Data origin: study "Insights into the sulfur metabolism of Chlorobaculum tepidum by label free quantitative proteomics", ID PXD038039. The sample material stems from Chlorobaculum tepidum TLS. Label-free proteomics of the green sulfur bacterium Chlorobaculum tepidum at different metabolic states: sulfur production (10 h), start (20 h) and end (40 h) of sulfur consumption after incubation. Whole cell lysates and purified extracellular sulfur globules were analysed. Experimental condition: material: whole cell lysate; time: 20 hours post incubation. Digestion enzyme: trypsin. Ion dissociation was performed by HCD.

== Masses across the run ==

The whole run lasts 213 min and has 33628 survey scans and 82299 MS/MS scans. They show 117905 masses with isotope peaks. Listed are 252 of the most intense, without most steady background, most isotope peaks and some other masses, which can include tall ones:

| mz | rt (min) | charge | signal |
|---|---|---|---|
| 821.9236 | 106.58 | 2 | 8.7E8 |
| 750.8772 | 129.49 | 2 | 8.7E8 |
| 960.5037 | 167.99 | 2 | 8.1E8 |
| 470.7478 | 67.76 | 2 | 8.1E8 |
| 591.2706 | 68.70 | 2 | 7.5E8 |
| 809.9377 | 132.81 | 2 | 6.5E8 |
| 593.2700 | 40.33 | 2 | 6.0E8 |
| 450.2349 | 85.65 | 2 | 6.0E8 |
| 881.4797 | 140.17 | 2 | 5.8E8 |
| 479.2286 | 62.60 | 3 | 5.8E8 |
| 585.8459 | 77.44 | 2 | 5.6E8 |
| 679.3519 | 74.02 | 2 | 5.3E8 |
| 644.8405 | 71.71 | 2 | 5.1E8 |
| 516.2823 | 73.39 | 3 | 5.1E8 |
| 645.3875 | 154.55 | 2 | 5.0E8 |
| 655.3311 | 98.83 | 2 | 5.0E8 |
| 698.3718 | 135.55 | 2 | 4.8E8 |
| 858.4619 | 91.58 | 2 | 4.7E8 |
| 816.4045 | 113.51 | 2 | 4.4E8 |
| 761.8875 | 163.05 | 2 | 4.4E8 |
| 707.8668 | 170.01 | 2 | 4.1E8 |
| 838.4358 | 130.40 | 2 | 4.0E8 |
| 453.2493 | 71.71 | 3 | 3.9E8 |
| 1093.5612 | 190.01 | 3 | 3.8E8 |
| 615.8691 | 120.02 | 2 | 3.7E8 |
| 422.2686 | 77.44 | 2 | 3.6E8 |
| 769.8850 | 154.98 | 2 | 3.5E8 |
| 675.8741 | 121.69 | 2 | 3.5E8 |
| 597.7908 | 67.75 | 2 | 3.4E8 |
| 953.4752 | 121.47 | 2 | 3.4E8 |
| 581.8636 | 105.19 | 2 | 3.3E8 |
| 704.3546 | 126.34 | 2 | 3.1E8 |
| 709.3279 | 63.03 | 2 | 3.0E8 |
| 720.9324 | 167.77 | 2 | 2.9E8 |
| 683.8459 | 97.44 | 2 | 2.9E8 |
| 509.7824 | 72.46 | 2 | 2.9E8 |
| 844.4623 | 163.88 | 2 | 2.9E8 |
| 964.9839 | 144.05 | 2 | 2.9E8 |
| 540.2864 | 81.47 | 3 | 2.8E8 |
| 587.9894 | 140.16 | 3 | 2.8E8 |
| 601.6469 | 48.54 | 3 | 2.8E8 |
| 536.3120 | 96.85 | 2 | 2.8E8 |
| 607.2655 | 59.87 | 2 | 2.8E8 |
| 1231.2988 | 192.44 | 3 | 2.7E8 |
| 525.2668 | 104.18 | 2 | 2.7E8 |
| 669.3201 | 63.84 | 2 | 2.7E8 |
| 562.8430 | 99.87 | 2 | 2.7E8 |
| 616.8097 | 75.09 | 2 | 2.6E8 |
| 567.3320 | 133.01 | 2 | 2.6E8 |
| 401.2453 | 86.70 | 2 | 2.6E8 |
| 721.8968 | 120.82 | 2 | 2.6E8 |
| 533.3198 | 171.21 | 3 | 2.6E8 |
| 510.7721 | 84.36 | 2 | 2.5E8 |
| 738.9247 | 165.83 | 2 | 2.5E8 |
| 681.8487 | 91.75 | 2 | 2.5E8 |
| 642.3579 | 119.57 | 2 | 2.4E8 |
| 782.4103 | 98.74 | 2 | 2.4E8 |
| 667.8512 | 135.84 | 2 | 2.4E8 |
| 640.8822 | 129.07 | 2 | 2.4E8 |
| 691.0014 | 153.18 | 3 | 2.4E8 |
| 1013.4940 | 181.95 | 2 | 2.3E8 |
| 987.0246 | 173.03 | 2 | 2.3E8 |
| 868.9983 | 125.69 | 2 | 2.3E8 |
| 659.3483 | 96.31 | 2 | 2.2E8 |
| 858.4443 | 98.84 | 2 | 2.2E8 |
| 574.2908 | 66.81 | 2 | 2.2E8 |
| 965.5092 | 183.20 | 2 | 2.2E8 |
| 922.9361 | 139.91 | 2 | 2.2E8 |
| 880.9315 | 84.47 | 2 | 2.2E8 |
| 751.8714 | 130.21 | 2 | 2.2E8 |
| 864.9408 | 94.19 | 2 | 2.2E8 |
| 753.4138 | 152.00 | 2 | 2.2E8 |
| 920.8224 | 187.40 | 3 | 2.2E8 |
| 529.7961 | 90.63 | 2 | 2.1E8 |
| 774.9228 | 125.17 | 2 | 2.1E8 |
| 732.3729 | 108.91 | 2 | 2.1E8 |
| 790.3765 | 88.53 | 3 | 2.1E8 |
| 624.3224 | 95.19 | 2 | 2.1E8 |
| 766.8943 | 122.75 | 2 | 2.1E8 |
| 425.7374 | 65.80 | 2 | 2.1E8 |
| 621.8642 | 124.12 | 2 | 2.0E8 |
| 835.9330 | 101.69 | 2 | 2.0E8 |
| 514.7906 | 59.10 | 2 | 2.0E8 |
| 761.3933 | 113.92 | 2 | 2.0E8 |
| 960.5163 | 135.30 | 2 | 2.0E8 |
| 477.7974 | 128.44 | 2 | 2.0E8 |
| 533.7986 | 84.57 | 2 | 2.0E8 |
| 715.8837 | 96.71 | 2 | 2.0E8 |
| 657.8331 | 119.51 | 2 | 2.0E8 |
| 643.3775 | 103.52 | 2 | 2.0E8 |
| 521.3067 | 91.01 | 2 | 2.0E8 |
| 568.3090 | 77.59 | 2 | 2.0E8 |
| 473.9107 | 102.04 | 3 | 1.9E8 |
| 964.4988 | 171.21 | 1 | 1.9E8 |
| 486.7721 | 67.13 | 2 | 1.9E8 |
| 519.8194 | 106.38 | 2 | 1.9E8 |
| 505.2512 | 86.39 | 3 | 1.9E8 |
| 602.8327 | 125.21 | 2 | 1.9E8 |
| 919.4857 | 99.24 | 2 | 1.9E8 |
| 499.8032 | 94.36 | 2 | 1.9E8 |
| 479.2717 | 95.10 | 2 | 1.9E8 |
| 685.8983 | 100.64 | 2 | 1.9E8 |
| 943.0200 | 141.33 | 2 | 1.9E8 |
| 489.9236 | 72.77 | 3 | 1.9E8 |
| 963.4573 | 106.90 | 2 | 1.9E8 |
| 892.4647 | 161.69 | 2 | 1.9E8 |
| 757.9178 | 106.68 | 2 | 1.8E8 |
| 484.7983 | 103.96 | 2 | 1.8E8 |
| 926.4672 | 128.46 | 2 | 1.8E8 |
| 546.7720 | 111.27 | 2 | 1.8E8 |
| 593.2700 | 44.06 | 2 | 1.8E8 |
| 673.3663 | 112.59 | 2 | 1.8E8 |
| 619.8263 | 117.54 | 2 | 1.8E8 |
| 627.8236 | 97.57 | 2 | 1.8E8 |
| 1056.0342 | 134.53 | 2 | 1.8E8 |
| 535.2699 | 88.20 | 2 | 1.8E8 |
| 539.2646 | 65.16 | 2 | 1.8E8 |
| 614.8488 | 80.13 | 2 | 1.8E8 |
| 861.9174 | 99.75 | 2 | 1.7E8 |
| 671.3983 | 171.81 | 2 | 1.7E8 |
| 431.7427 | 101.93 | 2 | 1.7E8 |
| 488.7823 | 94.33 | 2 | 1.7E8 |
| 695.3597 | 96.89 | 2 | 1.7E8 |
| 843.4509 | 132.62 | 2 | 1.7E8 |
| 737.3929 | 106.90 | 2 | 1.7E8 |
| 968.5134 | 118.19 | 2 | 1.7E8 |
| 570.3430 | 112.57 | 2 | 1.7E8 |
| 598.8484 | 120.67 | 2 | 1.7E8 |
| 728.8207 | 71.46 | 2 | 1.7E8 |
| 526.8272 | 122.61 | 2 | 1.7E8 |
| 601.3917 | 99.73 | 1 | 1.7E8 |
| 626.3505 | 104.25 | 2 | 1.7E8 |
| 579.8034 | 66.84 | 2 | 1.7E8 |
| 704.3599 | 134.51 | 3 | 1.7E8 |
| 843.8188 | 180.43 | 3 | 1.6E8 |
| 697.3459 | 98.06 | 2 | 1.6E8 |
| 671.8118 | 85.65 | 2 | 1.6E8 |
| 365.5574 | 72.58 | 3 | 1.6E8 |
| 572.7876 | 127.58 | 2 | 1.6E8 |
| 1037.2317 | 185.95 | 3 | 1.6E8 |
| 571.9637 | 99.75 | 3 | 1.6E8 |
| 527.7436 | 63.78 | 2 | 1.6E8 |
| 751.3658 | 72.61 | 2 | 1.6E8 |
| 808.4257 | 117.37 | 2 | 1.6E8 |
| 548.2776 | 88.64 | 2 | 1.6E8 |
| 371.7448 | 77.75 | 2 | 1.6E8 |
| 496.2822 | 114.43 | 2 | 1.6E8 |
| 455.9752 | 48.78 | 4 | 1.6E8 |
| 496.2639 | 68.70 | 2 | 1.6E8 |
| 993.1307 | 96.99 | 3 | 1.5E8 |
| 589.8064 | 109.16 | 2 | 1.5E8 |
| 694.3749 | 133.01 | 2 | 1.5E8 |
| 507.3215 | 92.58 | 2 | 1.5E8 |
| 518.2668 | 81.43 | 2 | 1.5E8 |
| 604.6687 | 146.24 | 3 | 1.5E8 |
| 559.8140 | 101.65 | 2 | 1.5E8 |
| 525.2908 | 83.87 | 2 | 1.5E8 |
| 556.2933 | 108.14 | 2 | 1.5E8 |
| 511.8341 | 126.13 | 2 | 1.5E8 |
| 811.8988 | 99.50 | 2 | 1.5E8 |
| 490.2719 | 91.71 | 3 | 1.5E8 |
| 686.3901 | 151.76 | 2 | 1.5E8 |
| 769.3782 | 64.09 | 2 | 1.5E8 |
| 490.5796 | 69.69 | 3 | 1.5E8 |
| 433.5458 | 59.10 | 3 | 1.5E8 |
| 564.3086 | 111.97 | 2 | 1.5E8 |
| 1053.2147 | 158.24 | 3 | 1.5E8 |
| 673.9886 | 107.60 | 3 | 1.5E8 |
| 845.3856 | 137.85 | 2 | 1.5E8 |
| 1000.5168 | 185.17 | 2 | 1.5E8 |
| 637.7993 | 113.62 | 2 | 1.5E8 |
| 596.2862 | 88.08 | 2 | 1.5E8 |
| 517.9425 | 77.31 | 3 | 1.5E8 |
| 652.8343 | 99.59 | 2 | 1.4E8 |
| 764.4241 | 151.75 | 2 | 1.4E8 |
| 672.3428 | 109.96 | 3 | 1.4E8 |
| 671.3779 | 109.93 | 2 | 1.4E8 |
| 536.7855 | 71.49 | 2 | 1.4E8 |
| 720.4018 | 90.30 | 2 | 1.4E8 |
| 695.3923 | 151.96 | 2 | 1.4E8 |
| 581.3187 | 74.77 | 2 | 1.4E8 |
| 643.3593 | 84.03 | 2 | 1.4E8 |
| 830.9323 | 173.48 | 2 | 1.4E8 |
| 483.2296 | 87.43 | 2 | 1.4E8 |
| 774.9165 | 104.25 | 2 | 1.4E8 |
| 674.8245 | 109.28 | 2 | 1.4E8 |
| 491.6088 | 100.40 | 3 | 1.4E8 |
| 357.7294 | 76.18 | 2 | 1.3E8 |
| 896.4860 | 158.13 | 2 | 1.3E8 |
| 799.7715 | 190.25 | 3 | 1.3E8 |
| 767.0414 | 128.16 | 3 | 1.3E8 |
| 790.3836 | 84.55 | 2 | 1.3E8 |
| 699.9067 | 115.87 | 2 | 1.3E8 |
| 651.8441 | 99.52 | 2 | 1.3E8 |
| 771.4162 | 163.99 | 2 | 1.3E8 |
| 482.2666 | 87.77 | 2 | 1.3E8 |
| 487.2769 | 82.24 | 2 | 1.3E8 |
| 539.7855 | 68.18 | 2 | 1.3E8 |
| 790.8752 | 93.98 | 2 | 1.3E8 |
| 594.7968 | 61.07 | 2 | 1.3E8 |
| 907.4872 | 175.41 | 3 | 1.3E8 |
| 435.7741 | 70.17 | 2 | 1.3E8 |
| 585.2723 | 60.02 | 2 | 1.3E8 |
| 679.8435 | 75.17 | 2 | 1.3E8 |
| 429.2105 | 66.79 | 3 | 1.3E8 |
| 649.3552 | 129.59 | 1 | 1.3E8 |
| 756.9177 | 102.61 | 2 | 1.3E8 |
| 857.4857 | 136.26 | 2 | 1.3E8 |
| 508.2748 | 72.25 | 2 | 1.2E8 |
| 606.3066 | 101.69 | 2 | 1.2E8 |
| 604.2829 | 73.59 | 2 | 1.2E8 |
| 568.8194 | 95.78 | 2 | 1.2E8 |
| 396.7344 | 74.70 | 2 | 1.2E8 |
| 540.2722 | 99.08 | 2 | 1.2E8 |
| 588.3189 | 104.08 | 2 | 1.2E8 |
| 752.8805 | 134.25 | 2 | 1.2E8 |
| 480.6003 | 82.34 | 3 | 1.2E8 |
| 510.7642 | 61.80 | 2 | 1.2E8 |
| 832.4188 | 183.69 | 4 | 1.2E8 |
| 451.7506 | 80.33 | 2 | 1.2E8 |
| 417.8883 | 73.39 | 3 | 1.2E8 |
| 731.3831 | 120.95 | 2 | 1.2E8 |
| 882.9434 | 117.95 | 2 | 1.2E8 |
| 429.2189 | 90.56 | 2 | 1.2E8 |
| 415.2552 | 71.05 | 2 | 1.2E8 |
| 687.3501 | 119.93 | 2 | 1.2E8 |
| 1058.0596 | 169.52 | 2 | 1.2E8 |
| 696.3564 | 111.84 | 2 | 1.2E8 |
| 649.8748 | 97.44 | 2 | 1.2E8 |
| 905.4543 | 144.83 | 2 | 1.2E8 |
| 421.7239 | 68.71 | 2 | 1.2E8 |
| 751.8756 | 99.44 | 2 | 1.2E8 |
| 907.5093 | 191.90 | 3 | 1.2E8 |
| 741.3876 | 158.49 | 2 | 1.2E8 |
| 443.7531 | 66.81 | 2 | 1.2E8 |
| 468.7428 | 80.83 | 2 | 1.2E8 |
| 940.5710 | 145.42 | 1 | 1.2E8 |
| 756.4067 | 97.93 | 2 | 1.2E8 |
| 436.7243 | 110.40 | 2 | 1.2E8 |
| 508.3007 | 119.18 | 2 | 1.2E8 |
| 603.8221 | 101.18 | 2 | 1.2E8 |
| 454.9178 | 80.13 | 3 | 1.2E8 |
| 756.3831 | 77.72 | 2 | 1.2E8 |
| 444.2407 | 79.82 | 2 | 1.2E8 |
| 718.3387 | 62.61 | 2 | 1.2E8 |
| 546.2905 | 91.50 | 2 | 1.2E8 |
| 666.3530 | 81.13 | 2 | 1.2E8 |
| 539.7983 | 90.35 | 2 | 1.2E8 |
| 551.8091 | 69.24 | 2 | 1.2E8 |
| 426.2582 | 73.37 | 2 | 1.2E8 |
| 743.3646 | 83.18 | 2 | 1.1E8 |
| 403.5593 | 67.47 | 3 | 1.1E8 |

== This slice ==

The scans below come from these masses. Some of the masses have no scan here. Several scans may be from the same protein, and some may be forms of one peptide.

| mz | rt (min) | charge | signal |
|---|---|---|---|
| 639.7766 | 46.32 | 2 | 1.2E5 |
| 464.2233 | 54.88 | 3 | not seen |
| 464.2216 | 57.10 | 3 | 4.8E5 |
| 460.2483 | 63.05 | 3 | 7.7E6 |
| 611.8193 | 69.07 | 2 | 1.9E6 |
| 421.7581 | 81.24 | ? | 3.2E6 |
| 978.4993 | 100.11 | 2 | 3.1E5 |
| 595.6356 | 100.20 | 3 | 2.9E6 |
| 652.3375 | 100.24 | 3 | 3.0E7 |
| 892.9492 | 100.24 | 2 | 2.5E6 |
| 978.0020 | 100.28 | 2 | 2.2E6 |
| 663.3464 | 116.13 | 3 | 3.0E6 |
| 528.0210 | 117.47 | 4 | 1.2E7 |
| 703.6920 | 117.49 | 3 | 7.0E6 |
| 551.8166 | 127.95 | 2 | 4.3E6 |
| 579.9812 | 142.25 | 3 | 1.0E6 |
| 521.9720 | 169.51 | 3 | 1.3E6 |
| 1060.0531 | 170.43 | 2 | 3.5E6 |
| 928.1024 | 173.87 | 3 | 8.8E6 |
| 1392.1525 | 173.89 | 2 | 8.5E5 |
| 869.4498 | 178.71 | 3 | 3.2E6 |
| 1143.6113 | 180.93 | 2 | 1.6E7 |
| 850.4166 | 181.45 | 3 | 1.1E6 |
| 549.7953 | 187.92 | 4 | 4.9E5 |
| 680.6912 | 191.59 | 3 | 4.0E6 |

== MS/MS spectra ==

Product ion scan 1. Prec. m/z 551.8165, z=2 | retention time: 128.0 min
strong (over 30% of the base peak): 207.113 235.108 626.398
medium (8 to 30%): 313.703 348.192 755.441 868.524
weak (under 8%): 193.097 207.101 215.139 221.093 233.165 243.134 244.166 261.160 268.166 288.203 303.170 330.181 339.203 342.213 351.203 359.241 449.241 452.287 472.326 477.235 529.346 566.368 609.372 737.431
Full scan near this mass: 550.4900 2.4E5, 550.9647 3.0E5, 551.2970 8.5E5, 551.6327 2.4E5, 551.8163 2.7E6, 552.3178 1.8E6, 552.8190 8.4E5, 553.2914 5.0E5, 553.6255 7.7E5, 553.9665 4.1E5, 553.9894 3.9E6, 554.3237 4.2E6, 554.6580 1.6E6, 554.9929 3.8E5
Matches:
#1 SFLEPGLAIR - firm, 99%
Source protein: UDP-3-O-acylglucosamine N-acyltransferase (lpxD, Q8KCQ3)
Peak identities:
* 207.113 = a2
* 215.139 = int(LE-CO)
* 233.165 = int(FL-CO)
* 235.108 = b2
* 243.134 = int(LE)
* 261.160 = int(FL)
* 268.166 = int(PGL)
* 288.203 = y2
* 313.703 = y6(2+)
* 330.181 = b3-H2O
* 339.203 = int(PGLA)
* 342.213 = y3-NH3
* 348.192 = b3
* 359.241 = y3
* 449.241 = a4
* 452.287 = int(PGLAI)
* 472.326 = y4
* 477.235 = b4
* 529.346 = y5
* 609.372 = y6-NH3
* 626.398 = y6
* 737.431 = y7-H2O
* 755.441 = y7
* 868.524 = y8

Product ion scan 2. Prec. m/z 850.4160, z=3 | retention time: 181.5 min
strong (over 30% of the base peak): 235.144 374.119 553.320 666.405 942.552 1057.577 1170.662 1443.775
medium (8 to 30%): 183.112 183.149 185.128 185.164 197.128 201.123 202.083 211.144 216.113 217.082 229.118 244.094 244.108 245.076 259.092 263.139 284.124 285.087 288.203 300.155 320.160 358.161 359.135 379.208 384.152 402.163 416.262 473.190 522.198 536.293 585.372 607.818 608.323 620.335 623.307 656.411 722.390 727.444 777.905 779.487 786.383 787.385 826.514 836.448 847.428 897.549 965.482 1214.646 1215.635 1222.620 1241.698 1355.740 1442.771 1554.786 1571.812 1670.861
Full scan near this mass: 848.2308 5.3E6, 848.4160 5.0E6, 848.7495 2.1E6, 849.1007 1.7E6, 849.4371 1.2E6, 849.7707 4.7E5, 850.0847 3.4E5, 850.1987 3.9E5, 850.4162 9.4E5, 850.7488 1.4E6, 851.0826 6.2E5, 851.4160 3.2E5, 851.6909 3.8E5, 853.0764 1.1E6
Matches:
#1 VYGWDEEVESNAIDYLIHQLR - firm, 99%
Source protein: DNA-binding response regulator (CT0194, Q8KFX6)
Peak identities:
* 201.123 = int(EV-CO)
* 202.083 = int(SN)
* 216.113 = int(GW-CO)
* 217.082 = int(ES)
* 229.118 = int(EV)
* 235.144 = a2
* 244.108 = int(GW)
* 245.076 = int(DE)
* 259.092 = int(EE)
* 263.139 = b2
* 288.203 = y2
* 300.155 = int(AID)
* 320.160 = b3
* 358.161 = int(EEV)
* 359.135 = int(GWD)
* 374.119 = int(DEE)
* 379.208 = int(IHQ)
* 402.163 = int(ESNA)
* 416.262 = y3
* 473.190 = int(DEEV)
* 522.198 = int(YGWD)
* 536.293 = y4-NH3
* 553.320 = y4
* 666.405 = y5
* 777.905 = y13-NH3(2+)
* 779.487 = y6
* 942.552 = y7
* 1057.577 = y8
* 1170.662 = y9
* 1241.698 = y10
* 1355.740 = y11
* 1442.771 = y12
* 1443.775 = y12 isotope
* 1554.786 = y13-NH3
* 1571.812 = y13
Probable co-eluting peptide: LALVAPTGFEYYQSIAVAAPSLLR (3+), giving b2 185.128, y5 585.372, y6 656.411, y7 727.444, y8 826.514, y9 897.549

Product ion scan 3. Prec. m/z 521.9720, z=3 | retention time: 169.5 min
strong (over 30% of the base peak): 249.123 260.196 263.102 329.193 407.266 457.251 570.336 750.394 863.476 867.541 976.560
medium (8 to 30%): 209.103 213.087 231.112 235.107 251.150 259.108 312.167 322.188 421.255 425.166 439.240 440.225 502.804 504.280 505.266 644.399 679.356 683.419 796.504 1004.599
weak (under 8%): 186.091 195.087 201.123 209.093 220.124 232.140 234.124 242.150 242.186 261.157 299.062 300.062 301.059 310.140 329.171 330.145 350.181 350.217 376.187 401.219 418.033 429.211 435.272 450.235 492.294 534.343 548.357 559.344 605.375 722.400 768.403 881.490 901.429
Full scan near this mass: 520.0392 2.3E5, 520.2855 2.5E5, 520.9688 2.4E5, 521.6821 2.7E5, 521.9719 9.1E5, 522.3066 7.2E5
Matches:
#1 EFAVLHALLLQPGR - firm, 99%
Source protein: DNA-binding response regulator (CT0194, Q8KFX6)
Peak identities:
* 209.103 = int(HA)
* 232.140 = y2
* 242.150 = int(LQ)
* 249.123 = a2
* 251.150 = int(LH)
* 259.108 = b2-H2O
* 312.167 = y3-NH3
* 322.188 = int(LHA)
* 329.193 = y3
* 330.145 = b3-H2O
* 350.217 = int(VLH)
* 421.255 = int(AVLH)
* 429.211 = b4-H2O
* 435.272 = int(LHAL)
* 439.240 = y4-H2O
* 440.225 = y4-NH3
* 457.251 = y4
* 502.804 = y9(2+)
* 559.344 = y10(2+)
* 570.336 = y5
* 644.399 = y12(2+)
* 679.356 = b6-H2O
* 683.419 = y6
* 750.394 = b7-H2O
* 768.403 = b7
* 796.504 = y7
* 863.476 = b8-H2O
* 867.541 = y8
* 881.490 = b8
* 976.560 = b9-H2O
* 1004.599 = y9

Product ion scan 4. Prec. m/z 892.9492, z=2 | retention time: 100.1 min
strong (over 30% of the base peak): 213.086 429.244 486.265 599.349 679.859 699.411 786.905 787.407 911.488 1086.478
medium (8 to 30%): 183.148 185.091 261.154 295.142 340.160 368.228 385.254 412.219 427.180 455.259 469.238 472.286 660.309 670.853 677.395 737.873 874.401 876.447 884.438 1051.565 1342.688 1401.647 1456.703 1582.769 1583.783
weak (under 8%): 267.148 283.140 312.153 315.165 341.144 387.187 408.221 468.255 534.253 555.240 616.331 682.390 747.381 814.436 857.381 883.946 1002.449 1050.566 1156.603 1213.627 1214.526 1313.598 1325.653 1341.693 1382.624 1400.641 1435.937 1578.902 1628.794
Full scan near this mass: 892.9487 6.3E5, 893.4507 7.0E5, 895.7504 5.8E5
Matches:
#1 PDVDQYRPDQVSPIR - firm, 99%
Source protein: Zeta-carotene desaturase (CT1414, Q8KCK1)
Peak identities:
* 185.091 = a2
* 213.086 = b2
* 312.153 = b3
* 315.165 = int(QVS)
* 341.144 = int(PDQ)
* 368.228 = y3-NH3
* 385.254 = y3
* 412.219 = int(QVSP)
* 427.180 = b4
* 455.259 = y4-NH3
* 472.286 = y4
* 555.240 = b5
* 670.853 = y11-H2O(2+)
* 679.859 = y11(2+)
* 682.390 = y6-NH3
* 699.411 = y6
* 786.905 = y13(2+)
* 787.407 = y13(2+) isotope
* 814.436 = y7
* 857.381 = b7-NH3
* 874.401 = b7
* 883.946 = p-H2O(2+)
* 884.438 = p-NH3(2+)
* 911.488 = y8
* 1050.566 = y9-NH3
* 1086.478 = b9
* 1213.627 = y10-NH3
* 1214.526 = b10
* 1313.598 = b11
* 1341.693 = y11-NH3
* 1342.688 = y11-NH3 isotope
* 1382.624 = b12-H2O
* 1400.641 = b12
* 1401.647 = b12 isotope
* 1456.703 = y12-NH3

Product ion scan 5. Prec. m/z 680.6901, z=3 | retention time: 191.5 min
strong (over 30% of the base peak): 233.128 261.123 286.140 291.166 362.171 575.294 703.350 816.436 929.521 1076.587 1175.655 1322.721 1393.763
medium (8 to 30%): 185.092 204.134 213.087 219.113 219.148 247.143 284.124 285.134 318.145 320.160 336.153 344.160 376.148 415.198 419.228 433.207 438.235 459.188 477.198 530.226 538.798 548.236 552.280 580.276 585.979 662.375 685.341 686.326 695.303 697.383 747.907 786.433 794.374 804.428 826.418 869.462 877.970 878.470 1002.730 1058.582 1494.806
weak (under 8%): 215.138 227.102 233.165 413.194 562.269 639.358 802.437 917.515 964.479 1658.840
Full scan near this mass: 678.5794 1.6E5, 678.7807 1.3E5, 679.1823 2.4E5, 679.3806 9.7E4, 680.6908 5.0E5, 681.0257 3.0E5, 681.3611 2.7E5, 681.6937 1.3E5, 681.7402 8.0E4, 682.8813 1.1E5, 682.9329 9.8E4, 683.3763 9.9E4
Matches:
#1 VADPYTAFVFILQHFSGK - firm, 99%
Source protein: UDP-3-O-acylglucosamine N-acyltransferase (lpxD, Q8KCQ3)
Peak identities:
* 185.092 = int(DP-CO)
* 204.134 = y2
* 213.087 = int(DP)
* 219.113 = int(AF)
* 219.148 = int(FV-CO)
* 233.128 = int(PY-CO)
* 247.143 = int(FV)
* 261.123 = int(PY)
* 284.124 = int(ADP)
* 285.134 = int(HF)
* 286.140 = b3
* 291.166 = y3
* 318.145 = int(YTA-H2O)
* 320.160 = int(TAF)
* 336.153 = int(YTA)
* 344.160 = int(PYT-H2O)
* 362.171 = int(PYT)
* 376.148 = int(DPY)
* 413.194 = int(QHF)
* 419.228 = int(TAFV)
* 433.207 = int(PYTA)
* 438.235 = y4
* 477.198 = int(DPYT)
* 538.798 = y9(2+)
* 575.294 = y5
* 580.276 = int(PYTAF)
* 685.341 = y6-H2O
* 686.326 = y6-NH3
* 697.383 = y12(2+)
* 703.350 = y6
* 747.907 = y13(2+)
* 816.436 = y7
* 877.970 = y15(2+)
* 929.521 = y8
* 964.479 = b9
* 1058.582 = y9-H2O
* 1076.587 = y9
* 1175.655 = y10
* 1322.721 = y11
* 1393.763 = y12
* 1494.806 = y13

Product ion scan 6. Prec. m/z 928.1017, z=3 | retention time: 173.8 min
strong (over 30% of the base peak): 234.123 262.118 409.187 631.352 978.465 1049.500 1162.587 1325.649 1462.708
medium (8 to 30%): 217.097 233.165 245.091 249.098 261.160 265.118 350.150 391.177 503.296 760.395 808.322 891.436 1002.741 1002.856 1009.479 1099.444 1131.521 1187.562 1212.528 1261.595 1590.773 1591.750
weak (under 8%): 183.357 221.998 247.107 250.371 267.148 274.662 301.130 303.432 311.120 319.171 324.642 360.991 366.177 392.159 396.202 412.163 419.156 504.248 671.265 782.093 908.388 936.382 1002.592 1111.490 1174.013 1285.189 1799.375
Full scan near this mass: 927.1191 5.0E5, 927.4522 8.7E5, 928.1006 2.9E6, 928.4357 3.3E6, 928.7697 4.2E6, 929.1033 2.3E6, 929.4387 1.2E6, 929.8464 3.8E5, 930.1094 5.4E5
Matches:
#1 NFFLAGDYTYQHYLASMEGAALSGR - firm, 99%
Source protein: Zeta-carotene desaturase (CT1414, Q8KCK1)
Peak identities:
* 233.165 = int(FL-CO)
* 234.123 = a2
* 245.091 = b2-NH3
* 247.107 = int(YT-H2O)
* 261.160 = int(FL)
* 262.118 = b2
* 265.118 = int(YT)
* 301.130 = int(HY)
* 319.171 = y3
* 391.177 = b3-H2O
* 392.159 = b3-NH3
* 409.187 = b3
* 503.296 = y5
* 631.352 = y7
* 760.395 = y8
* 891.436 = y9
* 978.465 = y10
* 1009.479 = y18(2+)
* 1049.500 = y11
* 1162.587 = y12
* 1187.562 = y22(2+)
* 1325.649 = y13
* 1462.708 = y14
* 1590.773 = y15

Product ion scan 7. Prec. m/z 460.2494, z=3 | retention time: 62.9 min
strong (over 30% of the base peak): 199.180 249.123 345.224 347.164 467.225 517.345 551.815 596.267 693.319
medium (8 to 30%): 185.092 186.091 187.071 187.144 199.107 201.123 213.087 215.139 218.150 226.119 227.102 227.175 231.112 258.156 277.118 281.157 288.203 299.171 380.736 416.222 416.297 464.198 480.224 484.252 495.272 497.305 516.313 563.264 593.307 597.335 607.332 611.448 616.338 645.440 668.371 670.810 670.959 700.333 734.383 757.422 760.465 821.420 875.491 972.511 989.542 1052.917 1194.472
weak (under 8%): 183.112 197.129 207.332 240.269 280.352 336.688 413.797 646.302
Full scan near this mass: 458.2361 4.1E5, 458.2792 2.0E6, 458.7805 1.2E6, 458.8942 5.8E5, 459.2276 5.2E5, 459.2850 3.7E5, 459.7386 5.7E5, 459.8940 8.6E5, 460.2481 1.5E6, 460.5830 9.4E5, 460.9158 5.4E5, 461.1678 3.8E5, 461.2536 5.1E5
Matches:
#1 FELNDDKTIKR - firm, 99%
Source protein: Zeta-carotene desaturase (CT1414, Q8KCK1)
Peak identities:
* 249.123 = a2
* 277.118 = b2
* 380.736 = y6(2+)
* 416.297 = y3
* 495.272 = y8(2+)
* 517.345 = y4
* 551.815 = y9(2+)
* 607.332 = y10-H2O(2+)
* 616.338 = y10(2+)
* 645.440 = y5
* 760.465 = y6
* 875.491 = y7
* 972.511 = y8-NH3
* 989.542 = y8
Probable co-eluting peptide: TRPELAM[Oxidation]VDSDK (3+), giving b2 258.156, y4 464.198, b4 484.252, y5 563.264, b5 597.335, b6 668.371

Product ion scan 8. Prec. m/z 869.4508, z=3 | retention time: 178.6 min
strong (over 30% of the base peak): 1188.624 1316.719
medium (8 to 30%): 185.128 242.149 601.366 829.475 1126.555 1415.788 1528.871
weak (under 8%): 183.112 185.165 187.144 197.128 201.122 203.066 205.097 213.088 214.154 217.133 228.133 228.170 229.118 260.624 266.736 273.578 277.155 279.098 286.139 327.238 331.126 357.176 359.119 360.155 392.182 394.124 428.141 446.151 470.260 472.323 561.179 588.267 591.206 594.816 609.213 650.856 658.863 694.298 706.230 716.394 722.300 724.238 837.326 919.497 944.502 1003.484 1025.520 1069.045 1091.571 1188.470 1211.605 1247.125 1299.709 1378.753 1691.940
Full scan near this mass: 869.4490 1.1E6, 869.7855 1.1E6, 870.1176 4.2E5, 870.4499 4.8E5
Matches:
#1 IAGLDSGADDYLVKPFDLDELLAR - firm, 99%
Source protein: DNA-binding response regulator (CT0194, Q8KFX6)
Peak identities:
* 185.128 = b2
* 201.122 = int(LD-CO)
* 203.066 = int(DS)
* 214.154 = a3
* 228.170 = int(VK)
* 229.118 = int(LD)
* 242.149 = b3
* 277.155 = int(YL)
* 279.098 = int(DY)
* 286.139 = int(GLD)
* 331.126 = int(DSGA)
* 357.176 = int(AGLD)
* 359.119 = int(GADD)
* 360.155 = int(PFD)
* 392.182 = int(DYL)
* 394.124 = int(DDY)
* 470.260 = b5
* 472.323 = y4
* 588.267 = int(PFDLD)
* 594.816 = y10(2+)
* 601.366 = y5
* 658.863 = y11(2+)
* 716.394 = y6
* 829.475 = y7
* 944.502 = y8
* 1003.484 = b19(2+)
* 1025.520 = y18(2+)
* 1069.045 = y19(2+)
* 1091.571 = y9
* 1126.555 = y20(2+)
* 1188.624 = y10
* 1211.605 = y22(2+)
* 1247.125 = y23(2+)
* 1316.719 = y11
* 1415.788 = y12
* 1528.871 = y13
* 1691.940 = y14

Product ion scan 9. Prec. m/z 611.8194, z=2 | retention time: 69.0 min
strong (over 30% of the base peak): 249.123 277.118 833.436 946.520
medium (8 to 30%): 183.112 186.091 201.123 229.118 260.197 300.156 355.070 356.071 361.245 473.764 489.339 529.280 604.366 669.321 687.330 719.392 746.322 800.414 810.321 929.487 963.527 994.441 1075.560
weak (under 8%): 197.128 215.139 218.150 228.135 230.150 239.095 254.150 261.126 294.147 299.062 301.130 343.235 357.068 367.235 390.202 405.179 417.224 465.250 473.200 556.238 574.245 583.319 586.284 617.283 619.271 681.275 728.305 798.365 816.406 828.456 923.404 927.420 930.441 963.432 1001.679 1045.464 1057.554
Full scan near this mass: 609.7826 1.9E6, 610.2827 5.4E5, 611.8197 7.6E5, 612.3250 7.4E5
Relative to scan 7, this peptide measures about 156.10 Da lighter. Shared peaks include that scan's b2. Shifted by that mass: scan 7's y3 to 260.197 (y2 here), y4 to 361.245 (y3 here), y5 to 489.339 (y4 here), y6 to 604.366 (y5 here), y7 to 719.392 (y6 here).
Matches:
#1 FELNDDKTIK - firm, 99%
Source protein: Zeta-carotene desaturase (CT1414, Q8KCK1)
Peak identities:
* 197.128 = int(TI-H2O)
* 215.139 = int(TI)
* 228.135 = int(LN)
* 230.150 = int(KT)
* 249.123 = a2
* 260.197 = y2
* 277.118 = b2
* 343.235 = y3-H2O
* 361.245 = y3
* 390.202 = b3
* 417.224 = y7(2+)
* 465.250 = y8-NH3(2+)
* 473.200 = int(NDDK)
* 473.764 = y8(2+)
* 489.339 = y4
* 529.280 = y9-H2O(2+)
* 604.366 = y5
* 619.271 = b5
* 719.392 = y6
* 816.406 = y7-NH3
* 833.436 = y7
* 929.487 = y8-NH3
* 946.520 = y8
* 1057.554 = y9-H2O
* 1075.560 = y9
Probable co-eluting peptide: LDAIEEEEM[Oxidation]K (2+), giving b2 229.118, y2 294.147, b3 300.156, y5 681.275, y6 810.321, y7 923.404, y8 994.441

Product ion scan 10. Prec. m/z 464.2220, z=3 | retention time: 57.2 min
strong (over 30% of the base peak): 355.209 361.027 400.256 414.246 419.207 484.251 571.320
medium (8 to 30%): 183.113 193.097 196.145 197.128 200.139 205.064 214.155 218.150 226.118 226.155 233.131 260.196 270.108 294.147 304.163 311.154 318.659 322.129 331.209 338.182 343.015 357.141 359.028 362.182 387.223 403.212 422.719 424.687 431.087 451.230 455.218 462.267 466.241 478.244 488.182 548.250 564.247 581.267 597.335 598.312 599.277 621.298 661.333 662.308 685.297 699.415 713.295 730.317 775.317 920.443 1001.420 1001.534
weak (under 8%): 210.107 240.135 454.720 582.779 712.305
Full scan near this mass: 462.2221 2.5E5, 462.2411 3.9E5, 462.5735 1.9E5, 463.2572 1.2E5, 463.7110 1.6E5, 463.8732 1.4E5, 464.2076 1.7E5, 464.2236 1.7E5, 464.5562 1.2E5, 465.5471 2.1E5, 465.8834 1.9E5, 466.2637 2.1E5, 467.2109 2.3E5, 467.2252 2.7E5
Matches:
#1 KNPGDSMIEPM[Oxidation]R - good, 90%
Source protein: Zeta-carotene desaturase (CT1414, Q8KCK1)
Peak identities:
* 210.107 = y3(2+)
* 226.118 = b2-NH3
* 355.209 = y3-CH4SO
* 419.207 = y3
* 484.251 = y4-CH4SO
* 548.250 = y4
* 581.267 = b6-H2O
* 597.335 = y5-CH4SO
* 599.277 = b6
* 661.333 = y5
* 712.305 = b7-H2O
* 713.295 = b7-NH3
* 730.317 = b7

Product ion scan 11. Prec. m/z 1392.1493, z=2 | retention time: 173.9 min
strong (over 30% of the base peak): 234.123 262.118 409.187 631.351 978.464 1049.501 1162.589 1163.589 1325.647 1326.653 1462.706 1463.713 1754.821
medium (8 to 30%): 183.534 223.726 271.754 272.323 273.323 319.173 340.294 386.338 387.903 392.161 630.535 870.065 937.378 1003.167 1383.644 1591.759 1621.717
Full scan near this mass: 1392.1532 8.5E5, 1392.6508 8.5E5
Relative to scan 6, the neutral mass is about 1.00 Da heavier. Shared peaks include scan 6's b3, y3, y7, y10, y11, y12, y13 and y14. Shifted by that mass: that scan's y15 to 1591.759.
Matches:
#1 NFFLAGDYTYQ[Deamidated]HYLASMEGAALSGR - tentative, 55%
#2 NFFLAGDYTYQHYLASMEGAALSGR via the M+1 peak - speculative, 35%
The 1 Da shift has two readings: isotope or deamidation.
Source protein: Zeta-carotene desaturase (CT1414, Q8KCK1)
Peak identities (first sequence):
* 234.123 = a2
* 262.118 = b2
* 319.173 = y3
* 392.161 = b3-NH3
* 409.187 = b3
* 631.351 = y7
* 978.464 = y10
* 1049.501 = y11
* 1162.589 = y12
* 1325.647 = y13
* 1326.653 = y13 isotope
* 1383.644 = p-NH3(2+)
* 1462.706 = y14
* 1463.713 = y14 isotope
* 1591.759 = y15
* 1754.821 = y16

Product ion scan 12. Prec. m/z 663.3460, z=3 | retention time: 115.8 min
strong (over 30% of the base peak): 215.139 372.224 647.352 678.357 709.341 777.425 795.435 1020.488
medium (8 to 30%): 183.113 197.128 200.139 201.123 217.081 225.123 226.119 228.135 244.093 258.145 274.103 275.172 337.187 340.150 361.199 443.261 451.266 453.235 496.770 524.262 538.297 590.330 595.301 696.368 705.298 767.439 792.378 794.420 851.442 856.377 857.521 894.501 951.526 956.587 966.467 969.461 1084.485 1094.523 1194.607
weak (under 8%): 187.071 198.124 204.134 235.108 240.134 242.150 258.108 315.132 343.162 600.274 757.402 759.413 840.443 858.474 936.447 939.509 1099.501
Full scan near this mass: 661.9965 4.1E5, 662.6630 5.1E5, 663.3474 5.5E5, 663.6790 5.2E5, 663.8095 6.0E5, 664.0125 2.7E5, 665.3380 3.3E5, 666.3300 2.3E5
Matches:
#1 VTIHSGTVVGADGFGFAPQK - firm, 99%
Source protein: UDP-3-O-acylglucosamine N-acyltransferase (lpxD, Q8KCQ3)
Peak identities:
* 183.113 = b2-H2O
* 187.071 = int(AD)
* 197.128 = int(TI-H2O)
* 198.124 = int(PQ-CO)
* 201.123 = b2
* 215.139 = int(TI)
* 226.119 = int(PQ)
* 228.135 = int(VGA)
* 244.093 = int(GAD)
* 258.145 = y2-NH3
* 275.172 = y2
* 343.162 = int(VGAD)
* 372.224 = y3
* 443.261 = y4
* 451.266 = b4
* 538.297 = b5
* 590.330 = y5
* 647.352 = y6
* 678.357 = b7-H2O
* 696.368 = b7
* 767.439 = a8
* 777.425 = b8-H2O
* 794.420 = y7
* 795.435 = b8
* 851.442 = y8
* 894.501 = b9
* 951.526 = b10
* 966.467 = y9
* 1094.523 = y11
* 1194.607 = b13
Probable co-eluting peptide: ELDLM[Oxidation]NAYWR (2+), giving y2 361.199, y3 524.262, y4 595.301, y5 709.341, y6 856.377, y7 969.461, y8 1084.485

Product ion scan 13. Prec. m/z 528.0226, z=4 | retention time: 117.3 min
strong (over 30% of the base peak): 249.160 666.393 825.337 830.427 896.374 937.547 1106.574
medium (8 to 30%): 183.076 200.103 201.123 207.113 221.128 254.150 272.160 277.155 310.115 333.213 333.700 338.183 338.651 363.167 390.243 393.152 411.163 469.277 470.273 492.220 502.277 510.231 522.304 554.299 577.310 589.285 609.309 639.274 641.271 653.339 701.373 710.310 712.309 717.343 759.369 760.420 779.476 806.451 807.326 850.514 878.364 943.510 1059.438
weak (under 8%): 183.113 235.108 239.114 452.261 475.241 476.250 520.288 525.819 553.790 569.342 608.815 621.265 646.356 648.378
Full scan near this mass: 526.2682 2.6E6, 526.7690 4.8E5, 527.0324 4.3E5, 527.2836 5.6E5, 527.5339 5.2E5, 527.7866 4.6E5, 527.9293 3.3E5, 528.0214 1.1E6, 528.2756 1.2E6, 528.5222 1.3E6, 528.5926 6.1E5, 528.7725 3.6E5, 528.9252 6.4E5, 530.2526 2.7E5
Matches:
#1 DGHTVEADAYISALPVHSVK - firm, 99%
Source protein: Zeta-carotene desaturase (CT1414, Q8KCK1)
Peak identities:
* 183.113 = int(TV-H2O)
* 201.123 = int(TV)
* 207.113 = int(AY-CO)
* 235.108 = int(AY)
* 239.114 = int(HT)
* 254.150 = int(ISA-H2O)
* 272.160 = int(ISA)
* 310.115 = b3
* 333.213 = y3
* 333.700 = y6(2+)
* 390.243 = y7(2+)
* 393.152 = b4-H2O
* 411.163 = b4
* 452.261 = y4-H2O
* 469.277 = y9(2+)
* 470.273 = y4
* 492.220 = b5-H2O
* 510.231 = b5
* 520.288 = int(PVHSV)
* 525.819 = y10(2+)
* 569.342 = y5
* 621.265 = b6-H2O
* 639.274 = b6
* 648.378 = y6-H2O
* 666.393 = y6
* 710.310 = b7
* 779.476 = y7
* 807.326 = b8-H2O
* 825.337 = b8
* 850.514 = y8
* 878.364 = b9-H2O
* 896.374 = b9
* 937.547 = y9
* 1059.438 = b10
Probable co-eluting peptide: YIAQYLLQNHYR (3+), giving b2 277.155, y2 338.183, y3 475.241, b4 476.250, y4 589.285, y5 717.343, y6 830.427, y7 943.510, y8 1106.574

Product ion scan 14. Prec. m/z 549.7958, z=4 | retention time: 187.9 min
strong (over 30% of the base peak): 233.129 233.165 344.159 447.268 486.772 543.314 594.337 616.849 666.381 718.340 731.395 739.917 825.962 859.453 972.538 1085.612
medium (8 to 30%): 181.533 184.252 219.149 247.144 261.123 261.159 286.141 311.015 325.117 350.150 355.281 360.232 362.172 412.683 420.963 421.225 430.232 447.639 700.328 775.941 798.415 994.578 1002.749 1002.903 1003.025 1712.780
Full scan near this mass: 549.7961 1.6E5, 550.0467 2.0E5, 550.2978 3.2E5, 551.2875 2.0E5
Relative to scan 5, the neutral mass is about 156.11 Da heavier. Shared peaks include scan 5's b3. Moved by the same mass: that scan's y2 to 360.232 (y3 here), y3 to 447.268 (y4 here), y4 to 594.337 (y5 here), y5 to 731.395 (y6 here), y6 to 859.453 (y7 here).
Matches:
#1 VADPYTAFVFILQHFSGKR - firm, 99%
Source protein: UDP-3-O-acylglucosamine N-acyltransferase (lpxD, Q8KCQ3)
Peak identities:
* 219.149 = int(FV-CO)
* 233.129 = int(PY-CO)
* 233.165 = int(FI-CO)
* 247.144 = int(FV)
* 261.123 = int(PY)
* 261.159 = int(FI)
* 286.141 = b3
* 344.159 = int(PYT-H2O)
* 360.232 = y3
* 362.172 = int(PYT)
* 421.225 = y7-H2O(2+)
* 430.232 = y7(2+)
* 447.268 = y4
* 486.772 = y8(2+)
* 543.314 = y9(2+)
* 594.337 = y5
* 616.849 = y10(2+)
* 666.381 = y11(2+)
* 700.328 = b7-H2O
* 718.340 = b7
* 731.395 = y6
* 739.917 = y12(2+)
* 825.962 = y14(2+)
* 859.453 = y7
* 972.538 = y8
* 1085.612 = y9

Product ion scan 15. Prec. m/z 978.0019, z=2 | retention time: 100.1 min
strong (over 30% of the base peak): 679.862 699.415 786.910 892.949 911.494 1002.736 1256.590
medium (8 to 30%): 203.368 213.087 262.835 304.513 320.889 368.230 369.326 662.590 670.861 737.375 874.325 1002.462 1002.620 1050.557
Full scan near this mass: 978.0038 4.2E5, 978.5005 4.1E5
Relative to scan 4, this peptide measures about 170.11 Da heavier. Recurring here: that scan's y6, y8, y11(2+) and y13(2+). Moved by the same mass: that scan's b9 to 1256.590 (b11 here).
Matches:
#1 AVPDVDQYRPDQVSPIR - good, 90%
Source protein: Zeta-carotene desaturase (CT1414, Q8KCK1)
Peak identities:
* 213.087 = int(PD)
* 368.230 = y3-NH3
* 670.861 = y11-H2O(2+)
* 679.862 = y11(2+)
* 699.415 = y6
* 737.375 = y12(2+)
* 786.910 = y13(2+)
* 892.949 = y15(2+)
* 911.494 = y8
* 1256.590 = b11

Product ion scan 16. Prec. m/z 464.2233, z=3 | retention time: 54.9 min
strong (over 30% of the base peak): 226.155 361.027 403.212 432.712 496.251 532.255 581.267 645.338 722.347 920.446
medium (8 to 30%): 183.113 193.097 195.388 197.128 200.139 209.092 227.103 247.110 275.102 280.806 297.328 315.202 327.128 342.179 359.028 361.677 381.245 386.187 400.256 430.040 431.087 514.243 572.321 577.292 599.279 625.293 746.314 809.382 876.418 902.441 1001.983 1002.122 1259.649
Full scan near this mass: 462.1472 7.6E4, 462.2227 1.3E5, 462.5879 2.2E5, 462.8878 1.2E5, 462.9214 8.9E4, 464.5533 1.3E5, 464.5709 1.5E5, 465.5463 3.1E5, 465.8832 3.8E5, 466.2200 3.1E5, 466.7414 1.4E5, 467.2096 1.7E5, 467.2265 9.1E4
Matches:
#1 KNPGDSM[Oxidation]IEPMR - good, 90%
Source protein: Zeta-carotene desaturase (CT1414, Q8KCK1)
Peak identities:
* 386.187 = y3-NH3
* 403.212 = y3
* 514.243 = y4-H2O
* 532.255 = y4
* 581.267 = b6-H2O
* 599.279 = b6
* 645.338 = y5
* 746.314 = b7

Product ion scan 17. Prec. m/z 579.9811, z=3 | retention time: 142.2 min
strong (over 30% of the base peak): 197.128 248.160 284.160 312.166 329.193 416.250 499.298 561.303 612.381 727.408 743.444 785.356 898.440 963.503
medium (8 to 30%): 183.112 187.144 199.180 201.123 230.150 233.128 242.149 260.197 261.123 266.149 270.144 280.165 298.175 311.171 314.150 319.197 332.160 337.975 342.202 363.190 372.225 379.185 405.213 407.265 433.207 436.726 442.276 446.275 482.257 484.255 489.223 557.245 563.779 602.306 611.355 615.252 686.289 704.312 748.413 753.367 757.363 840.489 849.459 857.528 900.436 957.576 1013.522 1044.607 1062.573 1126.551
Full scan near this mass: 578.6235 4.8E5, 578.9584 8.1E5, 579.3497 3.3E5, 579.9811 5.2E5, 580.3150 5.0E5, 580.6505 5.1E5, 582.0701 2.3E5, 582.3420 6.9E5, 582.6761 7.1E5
Matches:
#1 YGEHQAVLLDLGLPGR - firm, 99%
Source protein: DNA-binding response regulator (CT0194, Q8KFX6)
Peak identities:
* 312.166 = y3-NH3
* 329.193 = y3
* 342.202 = int(LLD)
* 442.276 = y4
* 499.298 = y5
* 563.779 = b10(2+)
* 612.381 = y6
* 615.252 = b5
* 686.289 = b6
* 727.408 = y7
* 757.363 = a7
* 785.356 = b7
* 840.489 = y8
* 898.440 = b8
* 1126.551 = b10
Probable co-eluting peptide: LSTLPSIWIK (2+), giving b2 201.123, y2 260.197, y3 446.275, y6 743.444, y8 957.576, y9 1044.607

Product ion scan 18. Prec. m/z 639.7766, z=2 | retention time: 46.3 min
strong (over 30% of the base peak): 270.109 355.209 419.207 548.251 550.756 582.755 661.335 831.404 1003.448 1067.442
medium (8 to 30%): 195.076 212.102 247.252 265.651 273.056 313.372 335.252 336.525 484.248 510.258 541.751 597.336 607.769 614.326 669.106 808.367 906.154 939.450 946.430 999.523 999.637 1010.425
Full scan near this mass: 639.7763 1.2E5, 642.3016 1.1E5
Against scan 10, this peptide measures about 112.11 Da lighter. Shared peaks include that scan's y3, y4 and y5.
Matches:
#1 NPGDSM[Oxidation]IEPM[Oxidation]R - firm, 99%
Source protein: Zeta-carotene desaturase (CT1414, Q8KCK1)
Peak identities:
* 195.076 = b2-NH3
* 212.102 = b2
* 270.109 = int(PGD)
* 355.209 = y3-CH4SO
* 419.207 = y3
* 484.248 = y4-CH4SO
* 548.251 = y4
* 550.756 = y10-CH4SO(2+)
* 582.755 = y10(2+)
* 597.336 = y5-CH4SO
* 661.335 = y5
* 808.367 = y6
* 831.404 = y7-CH4SO
* 946.430 = y8-CH4SO
* 1003.448 = y9-CH4SO
* 1010.425 = y8
* 1067.442 = y9

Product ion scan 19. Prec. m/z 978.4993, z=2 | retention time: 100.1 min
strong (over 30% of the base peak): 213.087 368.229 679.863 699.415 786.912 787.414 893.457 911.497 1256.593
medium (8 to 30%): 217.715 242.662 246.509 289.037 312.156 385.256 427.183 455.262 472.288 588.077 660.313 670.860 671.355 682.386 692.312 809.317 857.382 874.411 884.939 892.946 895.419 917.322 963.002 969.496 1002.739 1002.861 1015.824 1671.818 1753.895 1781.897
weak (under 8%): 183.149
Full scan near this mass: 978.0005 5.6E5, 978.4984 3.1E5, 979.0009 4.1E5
Matches:
#1 AVPDVDQYRPDQVSPIR via the M+1 peak - good, 90%
Source protein: Zeta-carotene desaturase (CT1414, Q8KCK1)
Peak identities:
* 213.087 = int(PD)
* 312.156 = int(VPD)
* 368.229 = y3-NH3
* 385.256 = y3
* 427.183 = int(PDVD)
* 455.262 = y4-NH3
* 472.288 = y4
* 670.860 = y11-H2O(2+)
* 671.355 = y11-NH3(2+)
* 679.863 = y11(2+)
* 682.386 = y6-NH3
* 699.415 = y6
* 786.912 = y13(2+)
* 787.414 = y13(2+) isotope
* 892.946 = y15(2+)
* 911.497 = y8
* 969.496 = p-NH3(2+)
* 1256.593 = b11

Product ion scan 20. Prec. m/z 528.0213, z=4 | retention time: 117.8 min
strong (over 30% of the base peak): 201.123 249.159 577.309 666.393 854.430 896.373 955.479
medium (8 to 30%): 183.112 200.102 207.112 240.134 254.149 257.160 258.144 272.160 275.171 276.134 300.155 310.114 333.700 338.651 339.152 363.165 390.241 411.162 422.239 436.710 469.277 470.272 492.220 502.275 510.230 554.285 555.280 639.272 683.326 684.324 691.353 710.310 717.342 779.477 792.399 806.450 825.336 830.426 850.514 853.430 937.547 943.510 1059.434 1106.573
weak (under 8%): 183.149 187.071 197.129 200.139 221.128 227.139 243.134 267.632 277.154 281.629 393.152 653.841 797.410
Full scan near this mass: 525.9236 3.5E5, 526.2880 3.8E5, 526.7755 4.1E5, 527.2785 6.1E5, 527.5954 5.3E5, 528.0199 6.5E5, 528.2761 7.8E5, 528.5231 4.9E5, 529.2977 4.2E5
The same precursor as scan 13. Shared peaks include scan 13's y4, y6, y6(2+), y7, y7(2+), y8, y9 and y9(2+).
Matches:
#1 DGHTVEADAYISALPVHSVK - firm, 99%
Source protein: Zeta-carotene desaturase (CT1414, Q8KCK1)
Peak identities:
* 254.149 = int(ISA-H2O)
* 272.160 = int(ISA)
* 300.155 = int(VEA)
* 310.114 = b3
* 333.700 = y6(2+)
* 390.241 = y7(2+)
* 393.152 = b4-H2O
* 411.162 = b4
* 469.277 = y9(2+)
* 470.272 = y4
* 492.220 = b5-H2O
* 510.230 = b5
* 639.272 = b6
* 666.393 = y6
* 710.310 = b7
* 779.477 = y7
* 825.336 = b8
* 850.514 = y8
* 896.373 = b9
* 937.547 = y9
* 1059.434 = b10

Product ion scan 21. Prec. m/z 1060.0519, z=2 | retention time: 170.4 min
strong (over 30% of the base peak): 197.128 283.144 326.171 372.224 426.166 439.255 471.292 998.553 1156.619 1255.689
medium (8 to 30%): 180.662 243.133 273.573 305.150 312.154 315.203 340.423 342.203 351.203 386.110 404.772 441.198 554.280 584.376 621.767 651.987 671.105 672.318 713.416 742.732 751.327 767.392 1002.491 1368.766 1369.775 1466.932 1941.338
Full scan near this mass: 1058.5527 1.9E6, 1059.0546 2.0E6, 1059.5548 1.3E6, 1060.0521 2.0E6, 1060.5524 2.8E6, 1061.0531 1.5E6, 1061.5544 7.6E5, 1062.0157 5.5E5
Matches:
#1 YFDPVELVGTGDIEIVGPAK - firm, 99%
Source protein: UDP-3-O-acylglucosamine N-acyltransferase (lpxD, Q8KCQ3)
Peak identities:
* 197.128 = int(PV)
* 243.133 = int(EL)
* 283.144 = a2
* 312.154 = int(DPV)
* 315.203 = y3
* 326.171 = int(PVE)
* 342.203 = int(VEL)
* 372.224 = y4
* 426.166 = b3
* 439.255 = int(PVEL)
* 441.198 = int(DPVE)
* 471.292 = y5
* 584.376 = y6
* 713.416 = y7
* 751.327 = b6
* 998.553 = y10
* 1002.491 = b9-H2O
* 1156.619 = y12
* 1255.689 = y13
* 1368.766 = y14
* 1369.775 = y14 isotope

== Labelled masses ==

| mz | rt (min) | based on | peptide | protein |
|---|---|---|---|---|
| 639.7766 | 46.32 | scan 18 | NPGDSM[Oxidation]IEPM[Oxidation]R | Zeta-carotene desaturase (Q8KCK1) |
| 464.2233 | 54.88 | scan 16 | KNPGDSM[Oxidation]IEPMR | Zeta-carotene desaturase (Q8KCK1) |
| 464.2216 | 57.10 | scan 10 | KNPGDSMIEPM[Oxidation]R | Zeta-carotene desaturase (Q8KCK1) |
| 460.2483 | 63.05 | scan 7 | FELNDDKTIKR | Zeta-carotene desaturase (Q8KCK1) |
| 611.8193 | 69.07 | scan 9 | FELNDDKTIK | Zeta-carotene desaturase (Q8KCK1) |
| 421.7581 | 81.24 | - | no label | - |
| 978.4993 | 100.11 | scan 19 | AVPDVDQYRPDQVSPIR via the M+1 peak | Zeta-carotene desaturase (Q8KCK1) |
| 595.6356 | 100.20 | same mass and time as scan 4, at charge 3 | PDVDQYRPDQVSPIR | Zeta-carotene desaturase (Q8KCK1) |
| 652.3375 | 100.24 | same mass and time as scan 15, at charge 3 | AVPDVDQYRPDQVSPIR | Zeta-carotene desaturase (Q8KCK1) |
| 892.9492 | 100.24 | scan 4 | PDVDQYRPDQVSPIR | Zeta-carotene desaturase (Q8KCK1) |
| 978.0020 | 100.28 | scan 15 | AVPDVDQYRPDQVSPIR | Zeta-carotene desaturase (Q8KCK1) |
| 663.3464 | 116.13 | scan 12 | VTIHSGTVVGADGFGFAPQK | lpxD |
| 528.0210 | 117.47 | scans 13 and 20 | DGHTVEADAYISALPVHSVK | Zeta-carotene desaturase (Q8KCK1) |
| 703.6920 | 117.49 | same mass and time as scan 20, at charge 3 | DGHTVEADAYISALPVHSVK | Zeta-carotene desaturase (Q8KCK1) |
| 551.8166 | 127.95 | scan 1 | SFLEPGLAIR | lpxD |
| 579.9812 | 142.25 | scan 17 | YGEHQAVLLDLGLPGR | DNA-binding response regulator (Q8KFX6) |
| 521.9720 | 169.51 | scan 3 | EFAVLHALLLQPGR | DNA-binding response regulator (Q8KFX6) |
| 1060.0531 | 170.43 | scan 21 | YFDPVELVGTGDIEIVGPAK | lpxD |
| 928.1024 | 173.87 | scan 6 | NFFLAGDYTYQHYLASMEGAALSGR | Zeta-carotene desaturase (Q8KCK1) |
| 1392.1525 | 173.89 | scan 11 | NFFLAGDYTYQ[Deamidated]HYLASMEGAALSGR (uncertain) | Zeta-carotene desaturase (Q8KCK1) |
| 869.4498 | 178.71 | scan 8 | IAGLDSGADDYLVKPFDLDELLAR | DNA-binding response regulator (Q8KFX6) |
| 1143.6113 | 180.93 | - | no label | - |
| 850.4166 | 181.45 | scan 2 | VYGWDEEVESNAIDYLIHQLR | DNA-binding response regulator (Q8KFX6) |
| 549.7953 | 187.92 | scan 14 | VADPYTAFVFILQHFSGKR | lpxD |
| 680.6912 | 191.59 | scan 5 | VADPYTAFVFILQHFSGK | lpxD |

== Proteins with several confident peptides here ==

- Scans 1, 5, 12, 14 and 21: 5 peptides of UDP-3-O-acylglucosamine N-acyltransferase (lpxD, Q8KCQ3). These scans cover residues 13-32, 81-99, 176-195 and 301-310 of its 353 residues.
- Scans 2, 3, 8 and 17: 4 peptides of DNA-binding response regulator (CT0194, Q8KFX6). These scans cover residues 42-57, 88-111, 154-167 and 178-198 of its 220 residues.
- Scans 4, 6, 7, 9, 10, 11, 13, 15, 16, 18, 19 and 20: 8 peptides of Zeta-carotene desaturase (CT1414, Q8KCK1). These scans cover residues 207-218, 237-247, 252-271 and 400-441 of its 453 residues.